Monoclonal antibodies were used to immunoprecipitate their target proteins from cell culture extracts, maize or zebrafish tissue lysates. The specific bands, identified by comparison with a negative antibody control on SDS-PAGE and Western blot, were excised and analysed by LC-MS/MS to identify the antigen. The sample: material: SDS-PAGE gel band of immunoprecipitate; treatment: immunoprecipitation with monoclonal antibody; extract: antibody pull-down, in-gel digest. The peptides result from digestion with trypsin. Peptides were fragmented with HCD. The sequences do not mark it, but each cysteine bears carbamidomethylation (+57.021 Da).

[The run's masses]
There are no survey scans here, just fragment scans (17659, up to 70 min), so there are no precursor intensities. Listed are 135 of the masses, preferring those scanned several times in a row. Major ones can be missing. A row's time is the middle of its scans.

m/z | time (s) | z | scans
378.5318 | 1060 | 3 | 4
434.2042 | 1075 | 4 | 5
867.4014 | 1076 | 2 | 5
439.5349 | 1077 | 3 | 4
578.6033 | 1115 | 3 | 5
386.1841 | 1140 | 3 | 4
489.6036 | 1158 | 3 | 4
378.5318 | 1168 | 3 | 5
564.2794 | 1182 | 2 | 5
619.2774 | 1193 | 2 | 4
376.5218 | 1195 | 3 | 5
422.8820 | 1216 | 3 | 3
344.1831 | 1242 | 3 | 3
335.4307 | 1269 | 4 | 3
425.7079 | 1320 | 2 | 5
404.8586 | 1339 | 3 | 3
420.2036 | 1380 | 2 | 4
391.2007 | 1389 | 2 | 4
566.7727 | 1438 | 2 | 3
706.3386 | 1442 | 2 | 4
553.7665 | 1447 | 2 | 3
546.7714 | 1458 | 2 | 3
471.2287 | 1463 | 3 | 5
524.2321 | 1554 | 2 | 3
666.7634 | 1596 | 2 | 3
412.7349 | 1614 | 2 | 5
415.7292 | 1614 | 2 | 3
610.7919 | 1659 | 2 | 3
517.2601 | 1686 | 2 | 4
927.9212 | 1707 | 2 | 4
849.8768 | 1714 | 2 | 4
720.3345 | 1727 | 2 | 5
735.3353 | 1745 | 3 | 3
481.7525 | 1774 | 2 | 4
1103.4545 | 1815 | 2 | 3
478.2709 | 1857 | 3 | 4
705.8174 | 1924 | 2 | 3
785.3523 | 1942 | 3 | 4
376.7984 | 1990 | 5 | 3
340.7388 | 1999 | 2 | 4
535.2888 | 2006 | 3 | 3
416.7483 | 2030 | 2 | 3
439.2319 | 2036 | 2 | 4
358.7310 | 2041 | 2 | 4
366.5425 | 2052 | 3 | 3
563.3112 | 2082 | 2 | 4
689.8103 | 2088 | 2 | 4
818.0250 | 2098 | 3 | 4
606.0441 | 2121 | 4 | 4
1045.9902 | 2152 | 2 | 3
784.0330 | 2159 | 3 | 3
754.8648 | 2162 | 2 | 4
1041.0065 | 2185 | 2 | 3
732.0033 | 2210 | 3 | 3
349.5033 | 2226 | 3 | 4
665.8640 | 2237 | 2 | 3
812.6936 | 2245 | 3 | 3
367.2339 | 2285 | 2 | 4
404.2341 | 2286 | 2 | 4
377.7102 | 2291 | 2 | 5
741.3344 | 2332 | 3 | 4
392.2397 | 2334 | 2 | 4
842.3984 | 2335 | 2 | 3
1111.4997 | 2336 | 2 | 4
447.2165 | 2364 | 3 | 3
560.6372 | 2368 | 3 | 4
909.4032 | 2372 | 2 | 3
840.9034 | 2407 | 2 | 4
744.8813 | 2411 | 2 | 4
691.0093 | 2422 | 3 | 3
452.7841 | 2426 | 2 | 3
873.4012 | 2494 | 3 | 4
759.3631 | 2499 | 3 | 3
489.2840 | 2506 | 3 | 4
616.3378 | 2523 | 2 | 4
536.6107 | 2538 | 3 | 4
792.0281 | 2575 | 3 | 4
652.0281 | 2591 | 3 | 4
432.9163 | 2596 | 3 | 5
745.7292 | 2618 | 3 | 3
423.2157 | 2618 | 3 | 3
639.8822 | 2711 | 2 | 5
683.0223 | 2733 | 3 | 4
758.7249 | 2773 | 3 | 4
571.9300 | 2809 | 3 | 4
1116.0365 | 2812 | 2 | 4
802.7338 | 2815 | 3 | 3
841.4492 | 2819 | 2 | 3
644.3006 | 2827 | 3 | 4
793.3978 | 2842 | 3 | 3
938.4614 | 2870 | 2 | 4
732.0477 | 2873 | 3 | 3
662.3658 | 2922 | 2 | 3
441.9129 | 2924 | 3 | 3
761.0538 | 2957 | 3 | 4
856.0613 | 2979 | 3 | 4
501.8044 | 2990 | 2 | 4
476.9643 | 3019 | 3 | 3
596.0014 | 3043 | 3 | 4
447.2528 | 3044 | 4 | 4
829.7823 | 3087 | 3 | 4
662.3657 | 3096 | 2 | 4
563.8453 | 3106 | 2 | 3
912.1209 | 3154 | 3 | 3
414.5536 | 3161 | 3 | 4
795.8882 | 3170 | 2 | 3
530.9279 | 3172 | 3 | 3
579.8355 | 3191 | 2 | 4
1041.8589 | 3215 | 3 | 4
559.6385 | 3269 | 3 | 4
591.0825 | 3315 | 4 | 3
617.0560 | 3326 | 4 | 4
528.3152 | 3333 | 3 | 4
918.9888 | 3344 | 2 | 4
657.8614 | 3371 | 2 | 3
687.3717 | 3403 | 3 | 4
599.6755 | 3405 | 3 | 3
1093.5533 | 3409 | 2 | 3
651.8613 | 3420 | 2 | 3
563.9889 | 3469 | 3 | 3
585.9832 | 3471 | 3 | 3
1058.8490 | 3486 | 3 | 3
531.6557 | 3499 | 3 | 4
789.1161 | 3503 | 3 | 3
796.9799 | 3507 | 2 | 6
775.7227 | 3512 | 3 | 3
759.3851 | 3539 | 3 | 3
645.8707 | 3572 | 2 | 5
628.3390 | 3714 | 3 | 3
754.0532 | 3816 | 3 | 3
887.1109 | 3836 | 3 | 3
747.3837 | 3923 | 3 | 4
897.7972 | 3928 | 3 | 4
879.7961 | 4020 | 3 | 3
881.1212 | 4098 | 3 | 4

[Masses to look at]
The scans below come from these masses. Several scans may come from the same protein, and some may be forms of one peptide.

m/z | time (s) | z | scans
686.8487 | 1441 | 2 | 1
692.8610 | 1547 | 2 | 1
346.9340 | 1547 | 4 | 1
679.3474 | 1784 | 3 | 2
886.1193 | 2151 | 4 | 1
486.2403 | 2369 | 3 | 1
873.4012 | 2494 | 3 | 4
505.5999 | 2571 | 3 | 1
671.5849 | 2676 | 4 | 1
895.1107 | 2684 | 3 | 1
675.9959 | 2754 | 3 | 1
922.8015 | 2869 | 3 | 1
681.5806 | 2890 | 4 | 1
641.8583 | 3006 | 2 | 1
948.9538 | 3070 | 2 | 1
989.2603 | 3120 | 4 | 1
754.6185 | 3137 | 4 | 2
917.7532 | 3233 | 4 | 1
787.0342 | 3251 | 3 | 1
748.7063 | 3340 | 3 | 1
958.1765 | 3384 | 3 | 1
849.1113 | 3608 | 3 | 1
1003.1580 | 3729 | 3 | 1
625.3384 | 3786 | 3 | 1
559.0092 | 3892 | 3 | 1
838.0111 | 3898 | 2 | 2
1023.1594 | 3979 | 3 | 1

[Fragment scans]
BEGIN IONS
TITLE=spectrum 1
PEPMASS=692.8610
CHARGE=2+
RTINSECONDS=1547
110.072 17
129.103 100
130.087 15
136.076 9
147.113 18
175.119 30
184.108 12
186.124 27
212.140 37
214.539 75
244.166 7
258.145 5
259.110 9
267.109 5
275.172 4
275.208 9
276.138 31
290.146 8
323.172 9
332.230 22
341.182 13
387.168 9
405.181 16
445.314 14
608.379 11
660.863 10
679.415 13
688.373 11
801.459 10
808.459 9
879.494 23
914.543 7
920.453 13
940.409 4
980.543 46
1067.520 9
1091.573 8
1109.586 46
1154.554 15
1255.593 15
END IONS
Fragment assignments:
147.113: y1
275.208: y2
332.230: y3
445.314: y4
608.379: y5
679.415: y6
808.459: y7
879.494: y8
980.543: y9
1109.586: y10
276.138: b2
405.181: b3
940.409: b8
129.103: y1-H2O
130.087: y1-NH3
1091.573: y10-H2O
212.140: b2-CH4SO
259.110: b2-NH3
341.182: b3-CH4SO
387.168: b3-H2O
660.863: parent-CH4SO^2+
186.124: internal GK
258.145: internal KE
136.076: imm(Y)
First choice: M(+15.99)KETAEAYLGKK (firm, 99%)

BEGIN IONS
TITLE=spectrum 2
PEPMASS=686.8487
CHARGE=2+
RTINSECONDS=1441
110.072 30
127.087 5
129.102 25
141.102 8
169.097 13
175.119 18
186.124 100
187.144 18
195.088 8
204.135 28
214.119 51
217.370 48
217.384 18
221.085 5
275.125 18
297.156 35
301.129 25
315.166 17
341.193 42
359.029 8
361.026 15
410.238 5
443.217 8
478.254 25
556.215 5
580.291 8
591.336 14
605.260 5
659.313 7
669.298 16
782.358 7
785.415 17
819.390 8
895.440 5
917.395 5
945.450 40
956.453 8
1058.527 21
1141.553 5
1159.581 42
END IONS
Fragment assignments:
204.135: y2
341.193: y3
478.254: y4
591.336: y5
785.415: y7
945.450: y8
1058.527: y9
1159.581: y10
580.291: y10^2+
214.119: b2
315.166: b3
782.358: b7
895.440: b8
129.102: y1-H2O
1141.553: y10-H2O
297.156: b3-H2O
410.238: b4-H2O
186.124: a2
195.088: internal GH
275.125: internal HH
110.072: imm(H)
First choice: NVTLCGHLHHGK (firm, 99%)

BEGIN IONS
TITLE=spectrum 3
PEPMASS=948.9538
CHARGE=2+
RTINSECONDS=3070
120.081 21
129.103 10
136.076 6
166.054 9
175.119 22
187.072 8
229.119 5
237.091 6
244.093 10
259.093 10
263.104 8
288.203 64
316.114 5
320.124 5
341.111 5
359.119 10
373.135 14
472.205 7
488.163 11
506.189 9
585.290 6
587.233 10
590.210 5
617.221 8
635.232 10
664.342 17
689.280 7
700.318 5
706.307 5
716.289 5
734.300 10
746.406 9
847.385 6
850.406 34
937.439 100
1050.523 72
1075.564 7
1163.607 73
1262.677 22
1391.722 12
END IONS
Fragment assignments:
175.119: y1
288.203: y2
664.342: y5
850.406: y7
937.439: y8
1050.523: y9
1163.607: y10
1262.677: y11
1391.722: y12
263.104: b2
320.124: b3
506.189: b5
635.232: b6
734.300: b7
847.385: b8
617.221: b6-H2O
716.289: b7-H2O
706.307: a7
187.072: internal GE
229.119: internal EV
244.093: internal GGE
259.093: internal EE
316.114: internal GEE
359.119: internal DGGE
373.135: internal GGEE
120.081: imm(F)
First choice: FDGGEEVLISGEFNDLR (firm, 99%)

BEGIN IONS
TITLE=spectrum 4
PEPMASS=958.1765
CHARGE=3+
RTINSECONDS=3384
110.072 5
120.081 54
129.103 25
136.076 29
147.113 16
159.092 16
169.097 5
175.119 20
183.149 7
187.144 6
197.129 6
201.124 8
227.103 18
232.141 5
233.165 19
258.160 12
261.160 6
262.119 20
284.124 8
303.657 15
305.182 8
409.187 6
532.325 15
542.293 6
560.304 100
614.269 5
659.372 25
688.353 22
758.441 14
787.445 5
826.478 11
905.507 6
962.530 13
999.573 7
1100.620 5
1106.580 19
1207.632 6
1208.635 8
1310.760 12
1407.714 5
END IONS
Fragment assignments:
147.113: y1
305.182: y3
560.304: y6
659.372: y7
758.441: y8
905.507: y9
962.530: y10
1106.580: y12
1207.632: y13
1407.714: y15
787.445: b8
129.103: y1-H2O
201.124: y2-NH3
542.293: y6-H2O
197.129: internal VP
233.165: internal FL-CO
261.160: internal FL
120.081: imm(F)
136.076: imm(Y)
1208.635: y13 iso1
First choice: AQKGAAFLSITTIYAETGSGFVVPSASAK (good, 90%)

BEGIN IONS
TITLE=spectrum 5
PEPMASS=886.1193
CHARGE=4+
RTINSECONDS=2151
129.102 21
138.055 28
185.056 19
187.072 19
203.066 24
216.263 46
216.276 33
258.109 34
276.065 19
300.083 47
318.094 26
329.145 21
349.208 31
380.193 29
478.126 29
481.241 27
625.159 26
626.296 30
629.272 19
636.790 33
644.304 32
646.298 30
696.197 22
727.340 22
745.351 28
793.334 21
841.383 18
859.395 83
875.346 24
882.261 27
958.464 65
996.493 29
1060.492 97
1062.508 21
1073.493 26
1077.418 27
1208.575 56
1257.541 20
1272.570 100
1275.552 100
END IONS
Fragment assignments:
349.208: y3
646.298: y5
793.334: y6
1060.492: y9
1272.570: y11
636.790: y11^2+
875.346: y15^2+
1077.418: y19^2+
380.193: b3
481.241: b4
644.304: b5
745.351: b6
859.395: b8
958.464: b9
1073.493: b10
1275.552: b12
129.102: y1-H2O
629.272: y5-NH3
996.493: y9-CH4SO
1208.575: y11-CH4SO
626.296: b5-H2O
727.340: b6-H2O
841.383: b8-H2O
1257.541: b12-H2O
185.056: internal DS-H2O
187.072: internal GE
203.066: internal DS
258.109: internal GEA
276.065: internal DC
300.083: internal DSD-H2O
318.094: internal DSD
329.145: internal GGVD
478.126: internal SDCD
First choice: IEHTYTGGVDSDLGEAM(+15.99)SDCDPDGPLM(+15.99)CHTTK (good, 90%)

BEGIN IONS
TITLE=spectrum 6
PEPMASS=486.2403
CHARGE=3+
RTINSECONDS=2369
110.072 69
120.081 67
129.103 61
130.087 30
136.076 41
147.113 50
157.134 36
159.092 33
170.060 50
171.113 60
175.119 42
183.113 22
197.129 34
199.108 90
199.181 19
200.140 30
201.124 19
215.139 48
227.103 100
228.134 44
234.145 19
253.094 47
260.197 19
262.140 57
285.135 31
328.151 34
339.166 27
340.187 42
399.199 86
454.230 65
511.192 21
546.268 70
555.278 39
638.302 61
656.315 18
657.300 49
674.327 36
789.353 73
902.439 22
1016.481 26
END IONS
Fragment assignments:
147.113: y1
262.140: y2
399.199: y3
546.268: y4
674.327: y5
789.353: y6
902.439: y7
1016.481: y8
199.108: b2
328.151: b3
555.278: b5
129.103: y1-H2O
130.087: y1-NH3
656.315: y5-H2O
657.300: y5-NH3
171.113: a2
200.140: internal LN-CO
227.103: internal PE
228.134: internal LN
253.094: internal HD
285.135: internal FH
340.187: internal PEL
454.230: internal PELN
110.072: imm(H)
120.081: imm(F)
First choice: TPELNLDQFHDK (firm, 99%)

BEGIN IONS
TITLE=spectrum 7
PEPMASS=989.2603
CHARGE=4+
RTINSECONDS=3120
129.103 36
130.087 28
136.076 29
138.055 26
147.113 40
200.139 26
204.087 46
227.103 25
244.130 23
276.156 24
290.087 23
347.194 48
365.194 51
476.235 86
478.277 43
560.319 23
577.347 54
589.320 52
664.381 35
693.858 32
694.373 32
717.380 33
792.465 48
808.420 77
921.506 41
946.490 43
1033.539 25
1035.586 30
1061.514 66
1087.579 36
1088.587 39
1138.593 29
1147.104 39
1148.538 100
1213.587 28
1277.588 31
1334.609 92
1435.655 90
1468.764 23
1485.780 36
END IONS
Fragment assignments:
147.113: y1
276.156: y2
347.194: y3
476.235: y4
589.320: y5
717.380: y6
946.490: y8
1061.514: y9
1148.538: y10
1277.588: y11
1334.609: y12
1435.655: y13
365.194: b3
478.277: b4
577.347: b5
664.381: b6
693.858: b12^2+
1485.780: b13
1033.539: b18^2+
1147.104: b20^2+
129.103: y1-H2O
130.087: y1-NH3
560.319: b5-NH3
1468.764: b13-NH3
1138.593: b20-NH3^2+
200.139: a2
227.103: internal PE
694.373: internal PKPEEI
136.076: imm(Y)
First choice: QVHLVSPLTTYM(+15.99)VPKPEEINLLTGESDTQQIEAEK (firm, 99%)

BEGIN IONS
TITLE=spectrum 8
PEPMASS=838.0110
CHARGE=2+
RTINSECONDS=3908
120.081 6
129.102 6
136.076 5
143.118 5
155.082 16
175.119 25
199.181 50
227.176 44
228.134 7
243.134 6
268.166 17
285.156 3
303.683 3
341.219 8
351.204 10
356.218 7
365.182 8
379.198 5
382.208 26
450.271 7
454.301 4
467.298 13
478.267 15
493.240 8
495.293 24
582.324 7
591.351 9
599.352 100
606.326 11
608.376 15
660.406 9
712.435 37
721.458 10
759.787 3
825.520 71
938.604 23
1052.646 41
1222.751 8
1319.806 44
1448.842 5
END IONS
Fragment assignments:
175.119: y1
599.352: y5
712.435: y6
825.520: y7
938.604: y8
1052.646: y9
1222.751: y11
1319.806: y12
660.406: y12^2+
1448.842: y13
227.176: b2
356.218: b3
582.324: y5-NH3
199.181: a2
155.082: internal PG
228.134: internal LN
243.134: internal LE
268.166: internal PGL
285.156: internal GLN
341.219: internal LNI
382.208: internal PGLN
454.301: internal LNIL
495.293: internal PGLNI
608.376: internal PGLNIL
First choice: ILEPGLNILIPVLDR (firm, 99%)

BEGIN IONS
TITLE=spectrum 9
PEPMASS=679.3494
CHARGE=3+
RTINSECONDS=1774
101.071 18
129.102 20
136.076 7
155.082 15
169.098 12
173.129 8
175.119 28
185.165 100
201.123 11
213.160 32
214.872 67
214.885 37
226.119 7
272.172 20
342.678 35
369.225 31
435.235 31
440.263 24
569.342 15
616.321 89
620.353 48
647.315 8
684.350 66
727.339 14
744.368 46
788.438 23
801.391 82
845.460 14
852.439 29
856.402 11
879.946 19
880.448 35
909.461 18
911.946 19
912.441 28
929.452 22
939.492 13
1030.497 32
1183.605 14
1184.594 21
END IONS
Fragment assignments: none made
First choice: none found
Part of the spectrum fits: IVAERPGTNSTGPAPM(+15.99)APPR (3+), giving y1 175.119, b2 213.160, y2 272.172, y3 369.225, y4 440.263, b5 569.342, y6 684.350, y8 852.439, y9 909.461, b12 1183.605

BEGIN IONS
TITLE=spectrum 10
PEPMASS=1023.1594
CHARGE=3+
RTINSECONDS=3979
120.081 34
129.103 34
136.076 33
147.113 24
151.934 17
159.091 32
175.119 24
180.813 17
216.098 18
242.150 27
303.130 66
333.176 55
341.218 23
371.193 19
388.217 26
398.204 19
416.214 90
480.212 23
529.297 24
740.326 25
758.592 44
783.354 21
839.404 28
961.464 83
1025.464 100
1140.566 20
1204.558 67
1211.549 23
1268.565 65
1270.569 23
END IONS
Fragment assignments:
147.113: y1
333.176: y3
480.212: y4
740.326: y6
839.404: y7
1025.464: y9
1211.549: y10
1268.565: y11
303.130: b3
416.214: b4
529.297: b5
129.103: y1-H2O
961.464: y9-CH4SO
1204.558: y11-CH4SO
398.204: b4-H2O
388.217: a4
216.098: internal TN
242.150: internal QL
341.218: internal NLL
371.193: internal EQL
159.091: imm(W)
First choice: STNLLAAETASLEEQLQGWGEVM(+15.99)LM(+15.99)ADK (good, 90%)

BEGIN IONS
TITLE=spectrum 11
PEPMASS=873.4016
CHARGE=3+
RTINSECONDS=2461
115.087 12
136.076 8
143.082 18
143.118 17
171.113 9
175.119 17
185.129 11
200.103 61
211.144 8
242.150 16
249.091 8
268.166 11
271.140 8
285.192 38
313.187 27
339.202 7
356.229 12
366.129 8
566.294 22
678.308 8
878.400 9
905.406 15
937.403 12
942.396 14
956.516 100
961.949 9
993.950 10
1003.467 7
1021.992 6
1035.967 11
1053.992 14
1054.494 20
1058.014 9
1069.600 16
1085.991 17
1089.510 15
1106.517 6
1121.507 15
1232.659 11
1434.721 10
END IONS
Fragment assignments: none made
First choice: unidentified
Part of the spectrum fits: IAQSDYIPTQQDVLR (2+), giving y1 175.119, b2 185.129, b3 313.187, b6 678.308, y8 956.516, y9 1069.600, y10 1232.659, y12 1434.721

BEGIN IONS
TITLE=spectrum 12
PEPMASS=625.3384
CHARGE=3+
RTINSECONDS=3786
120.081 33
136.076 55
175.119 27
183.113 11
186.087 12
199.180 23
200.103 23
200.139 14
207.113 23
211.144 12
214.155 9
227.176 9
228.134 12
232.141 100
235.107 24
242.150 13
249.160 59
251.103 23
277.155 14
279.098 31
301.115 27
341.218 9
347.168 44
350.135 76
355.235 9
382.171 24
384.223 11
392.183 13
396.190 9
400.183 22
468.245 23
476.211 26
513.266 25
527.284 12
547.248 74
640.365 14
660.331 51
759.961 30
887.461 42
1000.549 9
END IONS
Fragment assignments:
175.119: y1
232.141: y2
347.168: y3
476.211: y4
547.248: y5
660.331: y6
887.461: y8
1000.549: y9
235.107: b2
207.113: a2
199.180: internal LI-CO
200.139: internal NL-CO
211.144: internal PL
227.176: internal LI
228.134: internal NL
341.218: internal NLI
527.284: internal PLTTN
640.365: internal PLTTNL
120.081: imm(F)
First choice: FSPLTTNLINLLAEN(+0.98)GR (firm, 99%)

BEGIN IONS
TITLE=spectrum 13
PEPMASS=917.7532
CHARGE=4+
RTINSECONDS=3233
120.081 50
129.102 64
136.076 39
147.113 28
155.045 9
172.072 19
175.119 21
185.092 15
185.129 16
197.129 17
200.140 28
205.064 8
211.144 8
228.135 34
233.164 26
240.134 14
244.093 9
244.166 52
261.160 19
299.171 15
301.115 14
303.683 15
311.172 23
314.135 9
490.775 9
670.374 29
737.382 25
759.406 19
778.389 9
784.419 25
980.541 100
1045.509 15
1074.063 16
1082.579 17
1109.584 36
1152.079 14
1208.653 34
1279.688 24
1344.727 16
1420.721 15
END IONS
Fragment assignments:
147.113: y1
244.166: y2
670.374: y6
784.419: y7
980.541: y9
490.775: y9^2+
1109.584: y10
1208.653: y11
1279.688: y12
172.072: b2
301.115: b3
1045.509: b9
129.102: y1-H2O
155.045: b2-NH3
185.092: internal PS
185.129: internal IA
197.129: internal PV
211.144: internal PL
233.164: internal IF-CO
244.093: internal NE
261.160: internal IF
311.172: internal PVN
314.135: internal PSE
120.081: imm(F)
First choice: GNEEAQIFRPLKFNTTSVIKIAVEPVNPSELPK picked at isotope +2 (fair, 65%); else GNEEAQIFRPLKFN(+0.98)TTSVIKIAVEPVNPSELPK picked at isotope +1 (speculative, 25%)
The 1 Da shift has two readings: isotope or deamidation.

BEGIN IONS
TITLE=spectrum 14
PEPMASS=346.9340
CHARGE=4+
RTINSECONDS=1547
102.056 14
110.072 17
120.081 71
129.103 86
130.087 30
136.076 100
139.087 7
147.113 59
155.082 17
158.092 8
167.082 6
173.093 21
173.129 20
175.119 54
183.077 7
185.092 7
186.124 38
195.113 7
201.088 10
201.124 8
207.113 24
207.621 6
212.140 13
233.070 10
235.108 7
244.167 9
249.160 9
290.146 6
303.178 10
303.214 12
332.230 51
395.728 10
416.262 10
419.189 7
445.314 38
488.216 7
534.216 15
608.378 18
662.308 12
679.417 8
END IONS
The same neutral mass as scan 1, at another charge and at about the same time. Shared peaks include scan 1's y1, y3, y4, y5 and y6.
Fragment assignments:
147.113: y1
332.230: y3
445.314: y4
608.378: y5
679.417: y6
129.103: y1-H2O
130.087: y1-NH3
395.728: y7-H2O^2+
212.140: b2-CH4SO
488.216: b4-H2O
102.056: imm(E)
136.076: imm(Y)
First choice: M(+15.99)KETAEAYLGKK (good, 90%)

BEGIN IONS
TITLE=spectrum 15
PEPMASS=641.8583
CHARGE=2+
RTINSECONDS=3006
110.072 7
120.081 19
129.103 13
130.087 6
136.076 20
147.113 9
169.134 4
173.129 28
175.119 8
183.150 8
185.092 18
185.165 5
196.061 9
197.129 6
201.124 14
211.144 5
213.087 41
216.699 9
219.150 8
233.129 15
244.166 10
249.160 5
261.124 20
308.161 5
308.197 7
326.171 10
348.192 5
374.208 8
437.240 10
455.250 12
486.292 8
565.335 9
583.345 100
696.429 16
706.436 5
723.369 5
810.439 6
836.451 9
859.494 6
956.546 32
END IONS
Fragment assignments:
147.113: y1
723.369: y6
836.451: y7
201.124: b2
348.192: b3
129.103: y1-H2O
130.087: y1-NH3
173.129: a2
120.081: imm(F)
First choice: TVFVLSENFVK (good, 90%)
Probable second peptide in the scan: DPIPYLPPLEK (2+), giving b2 213.087, b3 326.171, y4 486.292, y5 583.345, y6 696.429, y7 859.494, y8 956.546

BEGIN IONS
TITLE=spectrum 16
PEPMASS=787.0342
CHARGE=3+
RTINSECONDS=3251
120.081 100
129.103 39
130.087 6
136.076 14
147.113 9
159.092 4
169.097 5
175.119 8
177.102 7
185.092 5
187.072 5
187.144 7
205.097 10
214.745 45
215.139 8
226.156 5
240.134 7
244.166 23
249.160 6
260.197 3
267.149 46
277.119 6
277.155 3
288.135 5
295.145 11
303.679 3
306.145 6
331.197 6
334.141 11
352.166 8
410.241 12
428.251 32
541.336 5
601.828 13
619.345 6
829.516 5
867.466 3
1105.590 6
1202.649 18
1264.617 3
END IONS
Fragment assignments:
147.113: y1
244.166: y2
331.197: y3
428.251: y4
541.336: y5
295.145: b2
352.166: b3
129.103: y1-H2O
130.087: y1-NH3
226.156: y2-H2O
410.241: y4-H2O
267.149: a2
177.102: internal FG-CO
185.092: internal PS
187.072: internal GE
205.097: internal FG
277.119: internal EF
288.135: internal FTG-H2O
306.145: internal FTG
334.141: internal FGE
120.081: imm(F)
First choice: FFGEFTGFVDM(+15.99)CVQHIPSPK (good, 90%)

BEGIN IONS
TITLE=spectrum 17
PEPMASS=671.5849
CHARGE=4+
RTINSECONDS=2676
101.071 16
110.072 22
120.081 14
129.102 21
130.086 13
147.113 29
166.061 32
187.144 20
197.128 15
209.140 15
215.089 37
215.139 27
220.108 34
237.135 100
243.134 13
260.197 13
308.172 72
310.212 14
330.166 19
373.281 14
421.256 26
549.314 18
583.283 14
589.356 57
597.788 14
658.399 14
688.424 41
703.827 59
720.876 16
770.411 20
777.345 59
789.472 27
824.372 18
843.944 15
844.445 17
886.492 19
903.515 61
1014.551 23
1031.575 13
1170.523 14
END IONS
Fragment assignments:
147.113: y1
260.197: y2
373.281: y3
187.144: y3^2+
589.356: y5
688.424: y6
789.472: y7
903.515: y8
1031.575: y9
237.135: b2
308.172: b3
421.256: b4
549.314: b5
824.372: b7
597.788: b10^2+
703.827: b12^2+
777.345: b13^2+
129.102: y1-H2O
130.086: y1-NH3
886.492: y8-NH3
1014.551: y9-NH3
209.140: a2
215.139: internal EL-CO
243.134: internal EL
330.166: internal SEL
101.071: imm(Q)
110.072: imm(H)
First choice: VHAIQCDVRDPDM(+15.99)VQNTVSELIK (firm, 99%)

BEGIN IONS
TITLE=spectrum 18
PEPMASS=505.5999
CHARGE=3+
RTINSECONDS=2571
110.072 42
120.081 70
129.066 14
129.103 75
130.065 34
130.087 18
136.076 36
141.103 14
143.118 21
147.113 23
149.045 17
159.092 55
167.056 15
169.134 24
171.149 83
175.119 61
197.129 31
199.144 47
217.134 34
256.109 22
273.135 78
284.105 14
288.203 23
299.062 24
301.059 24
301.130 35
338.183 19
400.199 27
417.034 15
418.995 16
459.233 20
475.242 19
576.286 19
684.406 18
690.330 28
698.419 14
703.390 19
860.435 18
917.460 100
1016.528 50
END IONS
Fragment assignments:
175.119: y1
338.183: y2
475.242: y3
576.286: y4
690.330: y5
860.435: y7
917.460: y8
459.233: y8^2+
1016.528: y9
301.130: b2
400.199: b3
284.105: b2-NH3
273.135: a2
171.149: internal VV-CO
199.144: internal VV
110.072: imm(H)
136.076: imm(Y)
159.092: imm(W)
First choice: NWVVVGGLNTHYR (firm, 99%)

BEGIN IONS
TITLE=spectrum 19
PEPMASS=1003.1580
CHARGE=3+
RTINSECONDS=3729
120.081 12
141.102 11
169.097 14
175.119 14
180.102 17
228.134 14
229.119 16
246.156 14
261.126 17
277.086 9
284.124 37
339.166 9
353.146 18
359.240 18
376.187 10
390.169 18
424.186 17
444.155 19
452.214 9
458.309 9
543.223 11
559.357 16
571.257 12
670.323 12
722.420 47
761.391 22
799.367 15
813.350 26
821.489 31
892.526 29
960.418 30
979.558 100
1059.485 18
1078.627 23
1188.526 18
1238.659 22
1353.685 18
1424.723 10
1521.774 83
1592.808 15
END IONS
Fragment assignments:
175.119: y1
246.156: y2
359.240: y3
458.309: y4
559.357: y5
722.420: y6
821.489: y7
892.526: y8
979.558: y9
1078.627: y10
1238.659: y11
1353.685: y12
1424.723: y13
1521.774: y14
761.391: y14^2+
1592.808: y15
261.126: b2
390.169: b3
813.350: b6
960.418: b7
1059.485: b8
1188.526: b9
141.102: internal AP-CO
169.097: internal AP
228.134: internal VQ
229.119: internal VE
277.086: internal M(+15.99)E
284.124: internal PAD
376.187: internal FVE
424.186: internal PYY
444.155: internal PADC
543.223: internal PADCV
571.257: internal PYYF
670.323: internal PYYFV
799.367: internal PYYFVE
120.081: imm(F)
First choice: LM(+15.99)EPYYFVEVQAPADCVSAVYTVLAR (firm, 99%)

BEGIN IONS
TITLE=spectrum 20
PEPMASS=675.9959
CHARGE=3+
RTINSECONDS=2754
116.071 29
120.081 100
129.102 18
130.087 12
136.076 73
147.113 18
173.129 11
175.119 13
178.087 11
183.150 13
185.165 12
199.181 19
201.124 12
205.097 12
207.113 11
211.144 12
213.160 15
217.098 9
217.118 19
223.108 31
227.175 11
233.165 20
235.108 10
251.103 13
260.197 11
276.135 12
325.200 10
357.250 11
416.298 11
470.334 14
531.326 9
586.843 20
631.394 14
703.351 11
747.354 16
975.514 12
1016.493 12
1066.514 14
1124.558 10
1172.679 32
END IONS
Fragment assignments:
147.113: y1
416.298: y3
531.326: y4
1066.514: y9
129.102: y1-H2O
130.087: y1-NH3
235.108: a2
120.081: imm(F)
First choice: FDGGEEVLISGEFN(+0.98)DLRK (tentative, 55%)

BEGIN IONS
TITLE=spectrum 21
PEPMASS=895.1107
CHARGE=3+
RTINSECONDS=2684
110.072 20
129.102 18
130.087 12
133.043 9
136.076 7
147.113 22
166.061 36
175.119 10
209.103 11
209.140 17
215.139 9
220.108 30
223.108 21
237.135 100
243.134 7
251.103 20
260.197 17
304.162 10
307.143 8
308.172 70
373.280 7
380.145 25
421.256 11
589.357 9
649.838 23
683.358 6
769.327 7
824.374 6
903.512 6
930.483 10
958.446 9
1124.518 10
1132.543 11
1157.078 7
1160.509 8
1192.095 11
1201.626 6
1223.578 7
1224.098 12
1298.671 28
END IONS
The same neutral mass as scan 17, in a different charge state and at about the same time. Shared peaks include that scan's b3, b4, b7, y1, y2, y3, y5 and y8.
Fragment assignments:
147.113: y1
260.197: y2
373.280: y3
589.357: y5
903.512: y8
930.483: y16^2+
1224.098: y21^2+
237.135: b2
308.172: b3
421.256: b4
824.374: b7
129.102: y1-H2O
130.087: y1-NH3
1192.095: y21-CH4SO^2+
209.140: a2
209.103: internal HA
215.139: internal EL-CO
243.134: internal EL
110.072: imm(H)
133.043: imm(C(cam))
First choice: VHAIQCDVRDPDM(+15.99)VQNTVSELIK (good, 90%)

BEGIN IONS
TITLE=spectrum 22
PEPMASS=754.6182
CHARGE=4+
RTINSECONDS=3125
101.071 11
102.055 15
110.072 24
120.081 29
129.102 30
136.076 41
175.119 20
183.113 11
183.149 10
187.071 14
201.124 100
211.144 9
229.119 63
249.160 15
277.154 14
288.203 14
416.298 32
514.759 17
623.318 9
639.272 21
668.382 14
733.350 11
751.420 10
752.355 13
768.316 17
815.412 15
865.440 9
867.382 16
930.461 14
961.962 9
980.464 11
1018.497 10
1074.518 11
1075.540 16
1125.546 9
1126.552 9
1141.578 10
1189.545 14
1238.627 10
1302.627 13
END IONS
Fragment assignments:
416.298: y3
668.382: y5
815.412: y6
1074.518: y8
1189.545: y9
1302.627: y10
733.350: y11^2+
961.962: y16^2+
1018.497: y17^2+
229.119: b2
768.316: b7
867.382: b8
980.464: b9
129.102: y1-H2O
751.420: y6-CH4SO
1125.546: y9-CH4SO
1238.627: y10-CH4SO
1075.540: b10-H2O
201.124: a2
187.071: internal GE
249.160: internal LY-CO
277.154: internal LY
102.055: imm(E)
110.072: imm(H)
136.076: imm(Y)
1126.552: y9-CH4SO iso1
First choice: VEESGEHVILGTGELYLDCVM(+15.99)HDLRK (good, 90%)

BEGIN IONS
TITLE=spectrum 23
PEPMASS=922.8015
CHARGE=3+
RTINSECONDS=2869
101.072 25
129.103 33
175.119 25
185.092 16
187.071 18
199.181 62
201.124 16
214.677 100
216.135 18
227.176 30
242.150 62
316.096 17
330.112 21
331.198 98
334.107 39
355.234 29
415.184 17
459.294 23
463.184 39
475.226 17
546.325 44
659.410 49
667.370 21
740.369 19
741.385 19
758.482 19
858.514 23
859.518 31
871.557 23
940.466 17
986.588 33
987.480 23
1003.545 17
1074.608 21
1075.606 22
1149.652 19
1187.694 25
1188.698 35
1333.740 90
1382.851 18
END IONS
Fragment assignments:
331.198: y3
459.294: y4
546.325: y5
659.410: y6
758.482: y7
871.557: y8
986.588: y9
1149.652: y10
1333.740: y12
667.370: y12^2+
227.176: b2
355.234: b3
987.480: b9
129.103: y1-H2O
216.135: y2-H2O
199.181: a2
185.092: internal PS
187.071: internal EG
201.124: internal LS
242.150: internal LQ
316.096: internal GEM(+15.99)-H2O
334.107: internal GEM(+15.99)
415.184: internal EGID
463.184: internal PSYD
101.072: imm(Q)
First choice: ILQM(+15.99)AEGIDIGEM(+15.99)PSYDLVLSKPSK (firm, 99%)

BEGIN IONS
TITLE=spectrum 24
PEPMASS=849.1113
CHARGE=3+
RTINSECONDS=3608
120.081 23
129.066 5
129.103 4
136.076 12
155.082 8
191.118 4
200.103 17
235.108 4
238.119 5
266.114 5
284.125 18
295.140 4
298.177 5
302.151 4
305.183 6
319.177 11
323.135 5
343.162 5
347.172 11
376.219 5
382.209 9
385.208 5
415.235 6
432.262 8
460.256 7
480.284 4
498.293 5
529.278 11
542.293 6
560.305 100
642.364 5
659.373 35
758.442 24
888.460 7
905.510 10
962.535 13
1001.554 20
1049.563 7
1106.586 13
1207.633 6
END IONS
Compared with scan 4, the neutral mass is about 327.20 Da lighter. The peaks in common include that scan's y3, y6, y7, y8, y9, y10, y12 and y13. Shifted by that mass: scan 4's b8 to 460.256 (b5 here).
Fragment assignments:
305.183: y3
376.219: y4
560.305: y6
659.373: y7
758.442: y8
905.510: y9
962.535: y10
1049.563: y11
1106.586: y12
1207.633: y13
129.066: b2
200.103: b3
347.172: b4
460.256: b5
129.103: y1-H2O
542.293: y6-H2O
529.278: b6-H2O
642.364: b7-H2O
319.177: a4
432.262: a5
235.108: internal YA
343.162: internal PSAS
120.081: imm(F)
136.076: imm(Y)
First choice: GAAFLSITTIYAETGSGFVVPSASAK (firm, 99%)

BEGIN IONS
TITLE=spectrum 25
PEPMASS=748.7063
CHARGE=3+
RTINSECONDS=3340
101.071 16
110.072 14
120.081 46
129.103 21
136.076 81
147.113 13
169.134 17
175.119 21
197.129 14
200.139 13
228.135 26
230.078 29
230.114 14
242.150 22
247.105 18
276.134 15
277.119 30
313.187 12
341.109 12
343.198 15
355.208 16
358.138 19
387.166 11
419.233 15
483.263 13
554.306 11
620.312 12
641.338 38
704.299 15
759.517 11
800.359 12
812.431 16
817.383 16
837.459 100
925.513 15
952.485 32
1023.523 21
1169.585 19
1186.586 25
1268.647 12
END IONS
Fragment assignments: none made
First choice: unassigned

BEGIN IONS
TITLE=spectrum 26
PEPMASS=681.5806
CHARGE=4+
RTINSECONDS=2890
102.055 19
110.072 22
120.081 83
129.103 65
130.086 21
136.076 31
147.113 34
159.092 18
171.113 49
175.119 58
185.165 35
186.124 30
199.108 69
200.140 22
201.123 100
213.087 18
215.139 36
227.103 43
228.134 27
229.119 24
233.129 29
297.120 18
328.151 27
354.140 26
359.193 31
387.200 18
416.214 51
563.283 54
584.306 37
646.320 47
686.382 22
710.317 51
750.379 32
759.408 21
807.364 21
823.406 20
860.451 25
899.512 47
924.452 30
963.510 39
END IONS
Compared with scan 6, the neutral mass is about 1266.59 Da heavier. Shared peaks include scan 6's b2, b3 and y1.
Fragment assignments:
147.113: y1
359.193: y3
416.214: y4
563.283: y5
710.317: y6
823.406: y7
924.452: y8
199.108: b2
328.151: b3
129.103: y1-H2O
130.086: y1-NH3
646.320: y6-CH4SO
759.408: y7-CH4SO
860.451: y8-CH4SO
171.113: a2
102.055: imm(E)
110.072: imm(H)
120.081: imm(F)
136.076: imm(Y)
First choice: TPELNLDQFHDKTPYTIM(+15.99)FGPDK (good, 90%)

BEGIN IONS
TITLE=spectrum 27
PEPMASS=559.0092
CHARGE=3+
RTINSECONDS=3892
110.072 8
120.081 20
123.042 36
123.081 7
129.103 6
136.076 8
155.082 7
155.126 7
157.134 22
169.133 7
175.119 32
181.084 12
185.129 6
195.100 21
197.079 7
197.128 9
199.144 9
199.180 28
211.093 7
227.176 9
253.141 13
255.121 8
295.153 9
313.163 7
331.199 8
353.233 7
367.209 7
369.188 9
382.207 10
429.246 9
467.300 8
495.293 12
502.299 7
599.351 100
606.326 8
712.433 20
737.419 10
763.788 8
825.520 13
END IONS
The same neutral mass as scan 8, in a different charge state and at about the same time. Recurring here: that scan's b2, y1, y5, y6 and y7.
Fragment assignments:
175.119: y1
502.299: y4
599.351: y5
712.433: y6
825.520: y7
227.176: b2
737.419: b7
199.180: a2
155.082: internal PG
169.133: internal PV-CO
197.128: internal PV
382.207: internal PGLN
495.293: internal PGLNI
First choice: ILEPGLNILIPVLDR (firm, 99%)

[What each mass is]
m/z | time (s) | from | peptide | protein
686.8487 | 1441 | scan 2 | NVTLCGHLHHGK | EFTUD2
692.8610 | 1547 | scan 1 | M(+15.99)KETAEAYLGKK | HSPA5
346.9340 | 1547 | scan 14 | M(+15.99)KETAEAYLGKK | HSPA5
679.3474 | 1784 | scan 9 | not assigned | -
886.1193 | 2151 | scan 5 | IEHTYTGGVDSDLGEAM(+15.99)SDCDPDGPLM(+15.99)CHTTK | EFTUD2
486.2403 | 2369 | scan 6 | TPELNLDQFHDK | CANX
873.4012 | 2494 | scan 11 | not assigned | -
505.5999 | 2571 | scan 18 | NWVVVGGLNTHYR | MRPL24
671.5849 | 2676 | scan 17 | VHAIQCDVRDPDM(+15.99)VQNTVSELIK | DECR1
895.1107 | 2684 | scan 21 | VHAIQCDVRDPDM(+15.99)VQNTVSELIK | DECR1
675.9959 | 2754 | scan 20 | FDGGEEVLISGEFN(+0.98)DLRK (uncertain) | DECR1, if the peptide is right
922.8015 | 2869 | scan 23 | ILQM(+15.99)AEGIDIGEM(+15.99)PSYDLVLSKPSK | NKRF
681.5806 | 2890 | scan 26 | TPELNLDQFHDKTPYTIM(+15.99)FGPDK | CANX
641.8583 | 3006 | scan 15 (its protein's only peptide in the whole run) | TVFVLSENFVK | TLR2 (rests on one peptide)
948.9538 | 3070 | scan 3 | FDGGEEVLISGEFNDLR | DECR1
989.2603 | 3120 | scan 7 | QVHLVSPLTTYM(+15.99)VPKPEEINLLTGESDTQQIEAEK | CLPTM1L
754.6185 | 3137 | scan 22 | VEESGEHVILGTGELYLDCVM(+15.99)HDLRK | EFTUD2
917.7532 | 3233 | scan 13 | GNEEAQIFRPLKFNTTSVIKIAVEPVNPSELPK picked at isotope +2 (uncertain) | EFTUD2
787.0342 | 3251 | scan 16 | FFGEFTGFVDM(+15.99)CVQHIPSPK | EFTUD2
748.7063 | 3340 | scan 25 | not assigned | -
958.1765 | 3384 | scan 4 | AQKGAAFLSITTIYAETGSGFVVPSASAK | DECR1
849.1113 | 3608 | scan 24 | GAAFLSITTIYAETGSGFVVPSASAK | DECR1
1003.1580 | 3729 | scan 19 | LM(+15.99)EPYYFVEVQAPADCVSAVYTVLAR | EFTUD2
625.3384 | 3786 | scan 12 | FSPLTTNLINLLAEN(+0.98)GR | ATP5PO
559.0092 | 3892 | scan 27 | ILEPGLNILIPVLDR | STOML2
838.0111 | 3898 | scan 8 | ILEPGLNILIPVLDR | STOML2
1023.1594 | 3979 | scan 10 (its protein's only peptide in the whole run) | STNLLAAETASLEEQLQGWGEVM(+15.99)LM(+15.99)ADK | ARL6IP1 (rests on one peptide)

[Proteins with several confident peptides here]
- Scans 2, 5, 13, 16, 19 and 22: 6 peptides of 116 kDa U5 small nuclear ribonucleoprotein component (EFTUD2, Q15029, Homo sapiens). These scans cover residues 131-142, 423-442, 449-480, 570-602, 621-646 and 827-852 of its 972 residues.
- Scans 3, 4, 17, 21 and 24: 4 peptides of 2,4-dienoyl-CoA reductase [(3E)-enoyl-CoA-producing], mitochondrial (DECR1, Q16698, Homo sapiens). These scans cover residues 111-133, 186-214 and 299-315 of its 335 residues. Scan 20 may belong here too.
- Scans 6 and 26: 2 peptides of Calnexin (CANX, P27824, Homo sapiens). These scans cover residues 171-193 of its 592 residues.